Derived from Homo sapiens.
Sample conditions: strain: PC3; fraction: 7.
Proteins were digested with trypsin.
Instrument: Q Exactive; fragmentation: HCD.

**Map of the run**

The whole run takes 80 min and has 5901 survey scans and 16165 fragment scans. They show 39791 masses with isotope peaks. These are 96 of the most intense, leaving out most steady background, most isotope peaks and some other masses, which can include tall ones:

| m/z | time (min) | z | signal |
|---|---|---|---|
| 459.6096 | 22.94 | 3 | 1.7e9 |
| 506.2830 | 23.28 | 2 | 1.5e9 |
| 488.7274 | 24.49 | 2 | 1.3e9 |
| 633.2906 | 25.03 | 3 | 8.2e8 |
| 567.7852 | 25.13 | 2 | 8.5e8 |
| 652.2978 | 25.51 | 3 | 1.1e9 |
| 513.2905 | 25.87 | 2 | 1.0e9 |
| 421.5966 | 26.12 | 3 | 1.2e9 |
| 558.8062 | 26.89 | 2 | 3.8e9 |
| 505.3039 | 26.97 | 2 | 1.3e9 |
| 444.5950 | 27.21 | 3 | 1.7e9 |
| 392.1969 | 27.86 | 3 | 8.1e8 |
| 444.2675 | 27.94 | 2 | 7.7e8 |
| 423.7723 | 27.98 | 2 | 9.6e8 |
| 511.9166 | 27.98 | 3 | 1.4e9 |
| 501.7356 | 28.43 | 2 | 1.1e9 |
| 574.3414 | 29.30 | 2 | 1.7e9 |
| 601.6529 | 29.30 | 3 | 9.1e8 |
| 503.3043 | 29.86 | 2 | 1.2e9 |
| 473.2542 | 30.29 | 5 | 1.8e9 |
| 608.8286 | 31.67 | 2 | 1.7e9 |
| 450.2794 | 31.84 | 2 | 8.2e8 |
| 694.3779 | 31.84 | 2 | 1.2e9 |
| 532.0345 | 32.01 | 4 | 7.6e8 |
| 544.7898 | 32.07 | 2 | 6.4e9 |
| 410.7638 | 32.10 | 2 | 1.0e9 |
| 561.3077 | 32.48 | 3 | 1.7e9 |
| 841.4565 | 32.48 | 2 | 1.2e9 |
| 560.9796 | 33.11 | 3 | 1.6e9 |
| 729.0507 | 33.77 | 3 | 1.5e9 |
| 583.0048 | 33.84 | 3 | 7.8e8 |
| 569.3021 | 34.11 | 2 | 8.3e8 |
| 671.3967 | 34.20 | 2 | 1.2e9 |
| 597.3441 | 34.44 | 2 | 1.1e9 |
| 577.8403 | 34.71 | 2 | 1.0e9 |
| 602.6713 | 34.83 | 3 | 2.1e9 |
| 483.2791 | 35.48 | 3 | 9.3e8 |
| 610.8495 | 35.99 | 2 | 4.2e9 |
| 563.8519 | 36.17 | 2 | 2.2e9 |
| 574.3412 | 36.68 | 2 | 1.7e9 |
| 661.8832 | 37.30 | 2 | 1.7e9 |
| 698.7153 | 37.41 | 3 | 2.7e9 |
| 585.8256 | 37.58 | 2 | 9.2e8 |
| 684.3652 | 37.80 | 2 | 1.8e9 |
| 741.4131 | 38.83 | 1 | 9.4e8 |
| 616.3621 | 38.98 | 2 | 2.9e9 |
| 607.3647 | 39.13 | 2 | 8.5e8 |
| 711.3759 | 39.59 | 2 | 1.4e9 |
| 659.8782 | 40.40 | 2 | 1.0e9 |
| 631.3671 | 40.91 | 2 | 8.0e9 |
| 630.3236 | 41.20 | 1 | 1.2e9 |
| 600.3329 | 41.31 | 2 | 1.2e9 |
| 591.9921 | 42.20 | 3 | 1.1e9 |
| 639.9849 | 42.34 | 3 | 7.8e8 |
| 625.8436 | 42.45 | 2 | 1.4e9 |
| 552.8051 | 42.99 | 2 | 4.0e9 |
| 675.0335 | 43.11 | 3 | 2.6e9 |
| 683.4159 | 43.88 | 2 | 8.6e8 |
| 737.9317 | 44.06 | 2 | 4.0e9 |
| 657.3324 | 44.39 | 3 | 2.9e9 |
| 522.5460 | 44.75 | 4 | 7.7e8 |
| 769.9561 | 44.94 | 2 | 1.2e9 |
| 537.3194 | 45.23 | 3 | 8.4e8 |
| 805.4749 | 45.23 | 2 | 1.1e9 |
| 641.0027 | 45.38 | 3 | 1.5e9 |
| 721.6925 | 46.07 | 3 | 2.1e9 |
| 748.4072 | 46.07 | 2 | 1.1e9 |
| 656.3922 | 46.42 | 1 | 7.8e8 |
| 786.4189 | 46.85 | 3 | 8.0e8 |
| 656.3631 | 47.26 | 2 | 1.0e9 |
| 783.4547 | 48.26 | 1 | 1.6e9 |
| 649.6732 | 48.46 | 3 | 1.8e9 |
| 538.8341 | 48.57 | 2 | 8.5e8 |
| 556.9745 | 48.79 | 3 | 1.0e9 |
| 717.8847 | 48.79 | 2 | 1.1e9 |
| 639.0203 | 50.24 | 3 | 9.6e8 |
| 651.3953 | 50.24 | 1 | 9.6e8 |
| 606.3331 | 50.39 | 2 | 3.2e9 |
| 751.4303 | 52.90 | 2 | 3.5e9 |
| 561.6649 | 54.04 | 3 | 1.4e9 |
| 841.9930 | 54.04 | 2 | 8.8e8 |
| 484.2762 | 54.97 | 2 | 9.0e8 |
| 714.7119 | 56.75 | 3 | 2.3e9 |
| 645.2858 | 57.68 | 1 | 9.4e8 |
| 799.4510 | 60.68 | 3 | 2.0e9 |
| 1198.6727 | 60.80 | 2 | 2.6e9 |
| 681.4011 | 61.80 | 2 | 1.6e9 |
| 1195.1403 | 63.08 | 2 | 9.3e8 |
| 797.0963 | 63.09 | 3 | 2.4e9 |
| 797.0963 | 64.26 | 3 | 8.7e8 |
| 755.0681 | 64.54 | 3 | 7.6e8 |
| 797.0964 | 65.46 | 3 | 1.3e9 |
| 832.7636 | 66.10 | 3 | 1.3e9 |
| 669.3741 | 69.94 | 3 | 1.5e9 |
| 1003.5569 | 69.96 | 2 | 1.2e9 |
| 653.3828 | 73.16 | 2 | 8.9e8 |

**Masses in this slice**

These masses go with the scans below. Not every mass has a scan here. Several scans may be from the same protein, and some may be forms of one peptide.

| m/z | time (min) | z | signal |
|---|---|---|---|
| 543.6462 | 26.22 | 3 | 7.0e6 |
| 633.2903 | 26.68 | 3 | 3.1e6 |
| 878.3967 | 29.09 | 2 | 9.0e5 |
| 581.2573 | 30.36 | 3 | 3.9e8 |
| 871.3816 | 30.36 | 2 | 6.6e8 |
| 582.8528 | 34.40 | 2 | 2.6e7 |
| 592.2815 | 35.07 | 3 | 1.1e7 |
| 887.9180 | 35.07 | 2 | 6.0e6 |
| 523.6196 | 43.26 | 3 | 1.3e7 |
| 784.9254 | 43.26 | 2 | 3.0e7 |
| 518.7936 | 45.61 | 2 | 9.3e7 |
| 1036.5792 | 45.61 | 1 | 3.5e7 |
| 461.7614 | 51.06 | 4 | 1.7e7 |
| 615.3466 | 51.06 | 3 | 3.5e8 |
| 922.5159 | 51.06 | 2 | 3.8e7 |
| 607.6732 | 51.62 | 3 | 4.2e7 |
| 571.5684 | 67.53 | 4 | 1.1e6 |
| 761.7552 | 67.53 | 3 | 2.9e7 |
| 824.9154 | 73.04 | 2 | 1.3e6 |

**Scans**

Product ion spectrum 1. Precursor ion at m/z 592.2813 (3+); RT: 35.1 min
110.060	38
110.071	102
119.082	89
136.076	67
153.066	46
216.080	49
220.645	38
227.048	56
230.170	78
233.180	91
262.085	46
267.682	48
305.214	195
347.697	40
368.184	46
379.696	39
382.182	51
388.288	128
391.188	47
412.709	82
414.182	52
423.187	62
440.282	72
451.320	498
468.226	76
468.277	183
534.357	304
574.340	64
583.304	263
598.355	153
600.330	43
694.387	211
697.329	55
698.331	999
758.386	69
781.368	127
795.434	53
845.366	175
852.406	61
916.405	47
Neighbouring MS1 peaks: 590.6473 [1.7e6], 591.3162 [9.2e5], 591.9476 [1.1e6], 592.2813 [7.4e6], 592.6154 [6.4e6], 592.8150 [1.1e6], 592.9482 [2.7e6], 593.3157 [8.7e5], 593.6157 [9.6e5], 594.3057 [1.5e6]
Peak annotations:
- b(3), 698.331
- y(1), 451.320
- y(2)-CH4SO, 534.357
- b(2), 583.304
- y(3)-CH4SO, 694.387
- tag ion, 305.214
- b(1), 468.277
- b(4), 845.366
- y(2), 598.355
- b(4)-CH4SO, 781.368
- a(1), 440.282
- y(3), 758.386
- imm. Y, 136.076
- b(5)-CH4SO, 852.406
- y(4)-CH4SO, 795.434
- b(5), 916.405
- internal TC[+57.0215], 262.085
- y(3)-CH4SO^2, 347.697
- y(3)^2, 379.696
Peptide: [+304.2071]-YDDM[+15.9949]ATC[+57.0215]M[+15.9949]K[+304.2071]
Conf.: 99%

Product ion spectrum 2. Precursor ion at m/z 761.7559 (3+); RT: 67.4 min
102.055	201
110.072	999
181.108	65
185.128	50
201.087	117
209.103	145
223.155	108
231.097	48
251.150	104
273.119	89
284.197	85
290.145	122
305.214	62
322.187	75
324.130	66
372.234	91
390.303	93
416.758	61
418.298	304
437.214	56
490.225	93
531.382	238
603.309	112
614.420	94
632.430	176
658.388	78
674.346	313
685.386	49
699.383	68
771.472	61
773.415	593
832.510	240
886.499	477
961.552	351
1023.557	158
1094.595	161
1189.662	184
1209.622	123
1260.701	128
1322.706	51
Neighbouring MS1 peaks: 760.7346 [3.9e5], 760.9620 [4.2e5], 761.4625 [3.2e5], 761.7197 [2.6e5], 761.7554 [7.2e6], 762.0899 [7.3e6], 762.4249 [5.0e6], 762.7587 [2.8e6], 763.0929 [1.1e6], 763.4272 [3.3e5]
Peak annotations:
- imm. H, 110.072
- y(7), 773.415
- y(8), 886.499
- b(6), 961.552
- y(6), 674.346
- b(1), 418.298
- b(5), 832.510
- b(2), 531.382
- imm. E, 102.055
- b(8), 1189.662
- b(3), 632.430
- y(10), 1094.595
- y(9), 1023.557
- internal AH, 209.103
- b(9), 1260.701
- y(11), 1209.622
- y(2), 290.145
- internal EA, 201.087
- y(5), 603.309
- internal HL-CO, 223.155
- internal HL, 251.150
- b(3)-H2O, 614.420
- y(4), 490.225
- a(1), 390.303
- y(2)-NH3, 273.119
- internal LVA, 284.197
- internal AHL, 322.187
- b(10)^2, 699.383
- internal DAH, 324.130
- internal AH-CO, 181.108
- tag ion, 305.214
- internal IDAH, 437.214
- y(12), 1322.706
- internal AL, 185.128
- internal TE, 231.097
Peptide: [+304.2071]-ILTEAEIDAHLVALAERD
Conf.: 99%

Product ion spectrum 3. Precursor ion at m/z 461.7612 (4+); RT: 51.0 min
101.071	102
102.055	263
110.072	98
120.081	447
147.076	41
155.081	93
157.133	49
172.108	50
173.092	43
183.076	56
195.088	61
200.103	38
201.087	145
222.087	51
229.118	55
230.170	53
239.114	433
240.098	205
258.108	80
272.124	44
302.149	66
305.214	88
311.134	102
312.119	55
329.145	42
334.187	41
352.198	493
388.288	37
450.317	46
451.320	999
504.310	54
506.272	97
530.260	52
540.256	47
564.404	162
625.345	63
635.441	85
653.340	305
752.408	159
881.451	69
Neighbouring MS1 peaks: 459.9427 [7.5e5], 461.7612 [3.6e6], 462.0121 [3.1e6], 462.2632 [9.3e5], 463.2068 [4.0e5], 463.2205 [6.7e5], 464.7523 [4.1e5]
Peak annotations:
- y(1), 451.320
- b(3), 352.198
- imm. F, 120.081
- b(2), 239.114
- b(6), 653.340
- imm. E, 102.055
- internal EQ-H2O, 240.098
- y(2), 564.404
- b(7), 752.408
- internal AE, 201.087
- imm. Q, 101.071
- internal EQA-H2O, 311.134
- imm. H, 110.072
- b(5), 506.272
- internal PG, 155.081
- tag ion, 305.214
- y(3), 635.441
- internal EQ, 258.108
- b(8), 881.451
- internal PGF, 302.149
- a(6), 625.345
- internal AE-H2O, 183.076
- internal VE, 229.118
- internal PGFVE, 530.260
- internal QA-CO, 172.108
- internal AEA, 272.124
- internal AE-CO, 173.092
- internal EQA, 329.145
- b(3)-H2O, 334.187
- internal QA, 200.103
Peptide: THLPGFVEQAEALK[+304.2071]
Conf.: 99%

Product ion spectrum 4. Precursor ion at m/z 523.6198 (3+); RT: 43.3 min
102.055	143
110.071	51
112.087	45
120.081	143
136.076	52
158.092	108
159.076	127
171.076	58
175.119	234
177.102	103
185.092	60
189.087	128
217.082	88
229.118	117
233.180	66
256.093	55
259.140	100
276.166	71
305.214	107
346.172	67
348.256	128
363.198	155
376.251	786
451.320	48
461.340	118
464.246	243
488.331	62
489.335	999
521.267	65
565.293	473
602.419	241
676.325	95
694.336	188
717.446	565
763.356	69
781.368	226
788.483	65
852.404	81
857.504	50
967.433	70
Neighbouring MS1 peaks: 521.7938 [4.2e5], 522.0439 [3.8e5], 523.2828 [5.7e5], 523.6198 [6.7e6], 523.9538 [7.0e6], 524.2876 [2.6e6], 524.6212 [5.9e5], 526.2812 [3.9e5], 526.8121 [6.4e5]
Peak annotations:
- b(2), 489.335
- b(1), 376.251
- b(4), 717.446
- y(5), 565.293
- y(4), 464.246
- b(3), 602.419
- y(1), 175.119
- y(7), 781.368
- y(6), 694.336
- y(3), 363.198
- imm. E, 102.055
- internal TS, 189.087
- a(1), 348.256
- internal AS, 159.076
- a(2), 461.340
- internal LD, 229.118
- y(1)-NH3, 158.092
- tag ion, 305.214
- y(2)-NH3, 259.140
- y(6)-H2O, 676.325
- internal SE, 217.082
- y(8), 852.404
- y(2), 276.166
- y(9), 967.433
- y(7)-H2O, 763.356
- y(3)-NH3, 346.172
- b(5), 788.483
- internal TS-H2O, 171.076
- b(6)-H2O, 857.504
- imm. R-NH3, 112.087
Peptide: [+304.2071]-ALLDASETTSTR
Conf.: 99%

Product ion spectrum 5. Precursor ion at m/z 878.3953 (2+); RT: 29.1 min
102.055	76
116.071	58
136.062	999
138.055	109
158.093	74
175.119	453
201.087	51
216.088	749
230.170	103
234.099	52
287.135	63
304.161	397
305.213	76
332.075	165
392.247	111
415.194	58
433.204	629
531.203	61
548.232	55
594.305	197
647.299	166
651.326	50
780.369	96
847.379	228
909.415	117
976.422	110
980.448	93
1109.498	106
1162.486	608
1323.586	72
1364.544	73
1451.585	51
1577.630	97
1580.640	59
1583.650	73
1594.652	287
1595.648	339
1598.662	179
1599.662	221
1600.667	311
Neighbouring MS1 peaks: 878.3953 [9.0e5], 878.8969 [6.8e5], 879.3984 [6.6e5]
Peak annotations:
- y(3), 433.204
- y(10), 1162.486
- y(1), 175.119
- y(2), 304.161
- y(7), 847.379
- b(3), 594.305
- y(5), 647.299
- b(6), 909.415
- b(1), 392.247
- y(8), 976.422
- b(8), 1109.498
- b(5), 780.369
- b(7), 980.448
- tag ion, 305.213
- imm. E, 102.055
- y(1)-NH3, 158.093
- y(12), 1364.544
- b(10), 1323.586
- y(2)-NH3, 287.135
- y(4)-NH3, 531.203
- y(3)-H2O, 415.194
- y(4), 548.232
- internal EA, 201.087
- b(4), 651.326
Peptide: [+304.2071]-SSDGEEAEVDEER
Conf.: 99%

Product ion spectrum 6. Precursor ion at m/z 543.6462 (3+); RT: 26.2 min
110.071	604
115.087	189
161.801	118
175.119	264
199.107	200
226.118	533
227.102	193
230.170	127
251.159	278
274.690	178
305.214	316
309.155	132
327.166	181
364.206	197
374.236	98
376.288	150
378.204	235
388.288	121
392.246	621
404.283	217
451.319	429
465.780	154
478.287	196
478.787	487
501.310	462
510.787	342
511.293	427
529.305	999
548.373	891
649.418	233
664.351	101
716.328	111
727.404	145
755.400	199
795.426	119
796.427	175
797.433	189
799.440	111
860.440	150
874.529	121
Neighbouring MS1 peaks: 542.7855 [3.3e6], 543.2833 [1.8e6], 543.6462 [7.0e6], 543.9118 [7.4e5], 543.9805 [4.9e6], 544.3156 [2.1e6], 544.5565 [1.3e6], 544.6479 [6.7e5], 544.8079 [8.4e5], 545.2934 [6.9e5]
Peak annotations:
- b(2), 529.305
- y(2), 548.373
- b(1), 392.246
- imm. H, 110.071
- internal PQ, 226.118
- a(2), 501.310
- y(1), 451.319
- b(2)-H2O, 511.293
- tag ion, 305.214
- b(4)^2, 378.204
- y(3), 649.418
- internal TP, 199.107
- b(4), 755.400
- internal PE, 227.102
- internal PQT, 327.166
- y(2)^2, 274.690
- a(4), 727.404
- internal PQT-H2O, 309.155
- y(5), 874.529
Peptide: [+304.2071]-SHPEPQTPK[+304.2071]
Conf.: 99%

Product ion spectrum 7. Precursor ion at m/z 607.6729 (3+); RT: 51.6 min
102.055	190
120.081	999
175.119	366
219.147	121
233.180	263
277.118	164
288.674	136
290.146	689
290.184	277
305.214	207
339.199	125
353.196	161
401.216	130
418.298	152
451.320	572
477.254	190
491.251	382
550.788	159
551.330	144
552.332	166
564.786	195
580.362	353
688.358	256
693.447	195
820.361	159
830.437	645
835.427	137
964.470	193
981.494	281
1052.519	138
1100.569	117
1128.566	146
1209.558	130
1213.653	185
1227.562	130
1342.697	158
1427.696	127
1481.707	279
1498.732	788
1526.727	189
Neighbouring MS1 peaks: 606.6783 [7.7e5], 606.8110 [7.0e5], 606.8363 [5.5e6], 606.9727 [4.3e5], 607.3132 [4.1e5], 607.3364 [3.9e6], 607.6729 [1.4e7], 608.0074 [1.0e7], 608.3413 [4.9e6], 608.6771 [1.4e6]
Peak annotations:
- imm. F, 120.081
- y(1), 451.320
- b(5)^2, 491.251
- y(2), 580.362
- b(5), 981.494
- b(3)-NH3, 688.358
- tag ion, 305.214
- y(3), 693.447
- b(6)^2, 564.786
- b(5)-NH3, 964.470
- imm. E, 102.055
- internal EF, 277.118
- b(3)^2, 353.196
- b(6), 1128.566
- b(4)-NH3, 835.427
- b(2)^2, 288.674
- a(6), 1100.569
Peptide: [+304.2071]-RDEFEFLEK[+304.2071]
Conf.: 99%

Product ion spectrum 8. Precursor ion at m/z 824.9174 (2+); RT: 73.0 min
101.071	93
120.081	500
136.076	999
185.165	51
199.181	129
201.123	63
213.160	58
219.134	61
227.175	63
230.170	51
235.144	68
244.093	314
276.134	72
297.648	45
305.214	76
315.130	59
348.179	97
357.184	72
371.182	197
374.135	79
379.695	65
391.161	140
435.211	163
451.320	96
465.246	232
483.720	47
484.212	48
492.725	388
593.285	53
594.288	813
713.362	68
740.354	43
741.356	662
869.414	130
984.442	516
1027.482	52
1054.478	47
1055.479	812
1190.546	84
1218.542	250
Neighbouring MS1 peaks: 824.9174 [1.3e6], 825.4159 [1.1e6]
Peak annotations:
- imm. Y, 136.076
- b(2), 594.288
- b(6), 1055.479
- b(3), 741.356
- b(5), 984.442
- imm. F, 120.081
- internal QD, 244.093
- b(7), 1218.542
- b(1), 465.246
- internal FQD, 391.161
- b(4), 869.414
- internal LL-CO, 199.181
- imm. Q, 101.071
- a(7), 1190.546
- tag ion, 305.214
- internal FQ, 276.134
- a(3), 713.362
- internal LL, 227.175
- y(2)-H2O, 201.123
- y(2), 219.134
- internal QDA, 315.130
- internal VL, 213.160
- a(6), 1027.482
- internal VL-CO, 185.165
Peptide: [+304.2071]-C[+57.0215]EFQDAYVLLS
Conf.: 99%

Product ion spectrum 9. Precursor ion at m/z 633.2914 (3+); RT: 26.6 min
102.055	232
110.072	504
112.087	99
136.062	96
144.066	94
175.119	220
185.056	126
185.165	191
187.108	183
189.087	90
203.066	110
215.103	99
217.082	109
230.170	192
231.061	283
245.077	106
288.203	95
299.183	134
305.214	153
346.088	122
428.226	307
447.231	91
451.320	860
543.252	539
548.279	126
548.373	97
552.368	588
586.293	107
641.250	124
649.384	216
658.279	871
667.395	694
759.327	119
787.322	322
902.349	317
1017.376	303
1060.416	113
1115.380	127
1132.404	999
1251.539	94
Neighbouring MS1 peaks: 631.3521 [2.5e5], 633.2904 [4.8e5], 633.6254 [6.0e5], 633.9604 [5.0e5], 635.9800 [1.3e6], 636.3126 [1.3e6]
Peak annotations:
- b(10), 1132.404
- b(6), 658.279
- y(1), 451.320
- y(3), 667.395
- y(2), 552.368
- b(5), 543.252
- b(7), 787.322
- b(8), 902.349
- b(4), 428.226
- b(9), 1017.376
- internal DD, 231.061
- imm. E, 102.055
- y(3)-H2O, 649.384
- internal DV-CO, 187.108
- tag ion, 305.214
- b(3), 299.183
- b(10)-NH3, 1115.380
- b(6)-NH3, 641.250
- internal DDD, 346.088
- a(7), 759.327
- internal DD-CO, 203.066
- internal DT, 217.082
- internal ED, 245.077
- internal DV, 215.103
- imm. R-NH3, 112.087
- internal DT-CO, 189.087
Peptide: RAAEDDEDDDVDTK[+304.2071]
Conf.: 99%

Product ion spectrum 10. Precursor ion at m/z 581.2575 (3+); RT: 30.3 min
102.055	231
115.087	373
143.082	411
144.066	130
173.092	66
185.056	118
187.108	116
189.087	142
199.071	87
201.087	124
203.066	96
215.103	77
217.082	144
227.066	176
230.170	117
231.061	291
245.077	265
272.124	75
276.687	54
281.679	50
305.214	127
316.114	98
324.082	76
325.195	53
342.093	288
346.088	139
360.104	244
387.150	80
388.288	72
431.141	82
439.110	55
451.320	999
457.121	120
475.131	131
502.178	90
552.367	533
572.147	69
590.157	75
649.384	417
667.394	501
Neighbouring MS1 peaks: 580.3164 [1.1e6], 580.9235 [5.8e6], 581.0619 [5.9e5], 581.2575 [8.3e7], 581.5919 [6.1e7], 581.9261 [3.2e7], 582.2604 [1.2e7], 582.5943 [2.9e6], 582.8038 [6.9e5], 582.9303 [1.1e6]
Relative to scan 9, the neutral mass is about 156.10 Da lighter. Shared peaks include that scan's y(1), y(2) and y(3). Moved by the same mass: scan 9's b(3) to 143.082 (b(2) here), b(4) to 272.124 (b(3) here), b(5) to 387.150 (b(4) here), b(6) to 502.178 (b(5) here).
Peak annotations:
- y(1), 451.320
- y(2), 552.367
- y(3), 667.394
- y(3)-H2O, 649.384
- b(2), 143.082
- a(2), 115.087
- internal DD, 231.061
- internal EDD-H2O, 342.093
- internal ED, 245.077
- internal EDD, 360.104
- imm. E, 102.055
- internal ED-H2O, 227.066
- internal DT, 217.082
- internal DT-CO, 189.087
- internal DDD, 346.088
- internal DDED, 475.131
- tag ion, 305.214
- internal AE, 201.087
- internal DV-CO, 187.108
- internal AED, 316.114
- internal DD-CO, 203.066
- b(5), 502.178
- internal DT-H2O, 199.071
- internal AEDD, 431.141
- b(4), 387.150
- internal DV, 215.103
- b(3), 272.124
- internal AE-CO, 173.092
- y(2)^2, 276.687
- y(3)-H2O^2, 325.195
Peptide: AAEDDEDDDVDTK[+304.2071]
Conf.: 99%

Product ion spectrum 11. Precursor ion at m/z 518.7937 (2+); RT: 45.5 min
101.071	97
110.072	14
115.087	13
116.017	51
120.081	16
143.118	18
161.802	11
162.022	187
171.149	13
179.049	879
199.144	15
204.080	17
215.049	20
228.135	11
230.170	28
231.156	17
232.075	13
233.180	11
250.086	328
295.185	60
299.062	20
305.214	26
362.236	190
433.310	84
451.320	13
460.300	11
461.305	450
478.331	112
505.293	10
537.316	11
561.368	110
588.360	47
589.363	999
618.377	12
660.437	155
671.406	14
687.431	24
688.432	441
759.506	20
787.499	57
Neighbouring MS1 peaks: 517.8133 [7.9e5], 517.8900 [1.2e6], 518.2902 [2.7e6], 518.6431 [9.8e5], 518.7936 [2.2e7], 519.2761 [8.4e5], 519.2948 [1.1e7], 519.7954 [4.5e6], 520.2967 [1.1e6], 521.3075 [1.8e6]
Peak annotations:
- b(3), 589.363
- y(1), 179.049
- b(2), 461.305
- b(4), 688.432
- y(2), 250.086
- b(1), 362.236
- a(4), 660.437
- a(3), 561.368
- imm. Q, 101.071
- a(2), 433.310
- b(5), 787.499
- tag ion, 305.214
- a(5), 759.506
- internal VV, 199.144
- b(4)-NH3, 671.406
- y(2)-H2O, 232.075
- internal VV-CO, 171.149
- internal VQ, 228.135
Peptide: [+304.2071]-GVQVVAC[+57.0215]
Conf.: 99%

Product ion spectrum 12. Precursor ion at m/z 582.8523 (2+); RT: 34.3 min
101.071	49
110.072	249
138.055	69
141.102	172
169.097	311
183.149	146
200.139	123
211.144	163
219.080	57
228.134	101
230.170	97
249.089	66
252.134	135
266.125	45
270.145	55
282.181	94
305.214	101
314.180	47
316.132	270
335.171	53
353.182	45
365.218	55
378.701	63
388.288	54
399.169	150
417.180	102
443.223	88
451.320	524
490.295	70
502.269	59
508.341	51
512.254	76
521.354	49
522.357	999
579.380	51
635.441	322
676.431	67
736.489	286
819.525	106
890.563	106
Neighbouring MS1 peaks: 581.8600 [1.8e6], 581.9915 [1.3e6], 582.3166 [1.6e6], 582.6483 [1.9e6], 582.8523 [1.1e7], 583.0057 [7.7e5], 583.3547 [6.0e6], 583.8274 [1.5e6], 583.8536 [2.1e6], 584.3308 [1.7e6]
Peak annotations:
- y(2), 522.357
- y(1), 451.320
- y(3), 635.441
- internal PA, 169.097
- y(4), 736.489
- internal PAM[+15.9949], 316.132
- internal PA-CO, 141.102
- b(2), 211.144
- a(2), 183.149
- y(5)-CH4SO, 819.525
- y(6)-CH4SO, 890.563
- internal PAM[+15.9949]T, 417.180
- tag ion, 305.214
- b(3), 282.181
- b(5)-H2O, 512.254
- internal M[+15.9949]T, 249.089
- internal AM[+15.9949], 219.080
- b(4)-CH4SO, 365.218
Peptide: IPAM[+15.9949]TIAK[+304.2071]
Conf.: 99%

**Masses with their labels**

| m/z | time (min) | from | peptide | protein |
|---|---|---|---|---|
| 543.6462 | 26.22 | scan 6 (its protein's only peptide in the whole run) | [+304.2071]-SHPEPQTPK[+304.2071] | TGOLN2 (rests on one peptide) |
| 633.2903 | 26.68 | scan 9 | RAAEDDEDDDVDTK[+304.2071] | PTMA |
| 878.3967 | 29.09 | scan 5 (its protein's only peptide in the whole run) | [+304.2071]-SSDGEEAEVDEER | SUPT5H (rests on one peptide) |
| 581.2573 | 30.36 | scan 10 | AAEDDEDDDVDTK[+304.2071] | PTMA |
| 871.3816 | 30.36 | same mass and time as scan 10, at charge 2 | AAEDDEDDDVDTK[+304.2071] | PTMA |
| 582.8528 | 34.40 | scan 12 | IPAM[+15.9949]TIAK[+304.2071] | HSPD1 |
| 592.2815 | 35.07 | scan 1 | [+304.2071]-YDDM[+15.9949]ATC[+57.0215]M[+15.9949]K[+304.2071] | YWHAQ |
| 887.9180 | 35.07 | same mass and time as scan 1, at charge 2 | [+304.2071]-YDDM[+15.9949]ATC[+57.0215]M[+15.9949]K[+304.2071] | YWHAQ |
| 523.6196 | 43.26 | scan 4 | [+304.2071]-ALLDASETTSTR | TRIM25 |
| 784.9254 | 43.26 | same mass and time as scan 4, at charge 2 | [+304.2071]-ALLDASETTSTR | TRIM25 |
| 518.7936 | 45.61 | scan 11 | [+304.2071]-GVQVVAC[+57.0215] | PRDX5 |
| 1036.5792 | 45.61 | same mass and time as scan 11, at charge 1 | [+304.2071]-GVQVVAC[+57.0215] | PRDX5 |
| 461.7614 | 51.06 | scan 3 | THLPGFVEQAEALK[+304.2071] | PRDX5 |
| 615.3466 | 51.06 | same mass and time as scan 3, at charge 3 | THLPGFVEQAEALK[+304.2071] | PRDX5 |
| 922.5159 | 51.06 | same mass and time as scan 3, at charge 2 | THLPGFVEQAEALK[+304.2071] | PRDX5 |
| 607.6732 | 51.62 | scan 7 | [+304.2071]-RDEFEFLEK[+304.2071] | TRIM25 |
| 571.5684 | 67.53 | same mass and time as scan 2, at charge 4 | [+304.2071]-ILTEAEIDAHLVALAERD | PSMA6 |
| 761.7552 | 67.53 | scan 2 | [+304.2071]-ILTEAEIDAHLVALAERD | PSMA6 |
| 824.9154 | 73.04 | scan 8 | [+304.2071]-C[+57.0215]EFQDAYVLLS | HSPD1 |

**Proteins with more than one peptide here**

- Scans 3 and 11: 2 peptides of Peroxiredoxin-5, mitochondrial (PRDX5, P30044). These scans cover residues 103-116 and 119-125 of its 214 residues.
- Scans 4 and 7: 2 peptides of E3 ubiquitin/ISG15 ligase TRIM25 (TRIM25, Q14258). These scans cover residues 250-261 and 302-310 of its 630 residues.
- Scans 8 and 12: 2 peptides of 60 kDa heat shock protein, mitochondrial (HSPD1, P10809). These scans cover residues 237-247 and 474-481 of its 573 residues.
- Scans 9 and 10: 2 peptides of Prothymosin alpha (PTMA, P06454). These scans cover residues 90-103 of its 111 residues.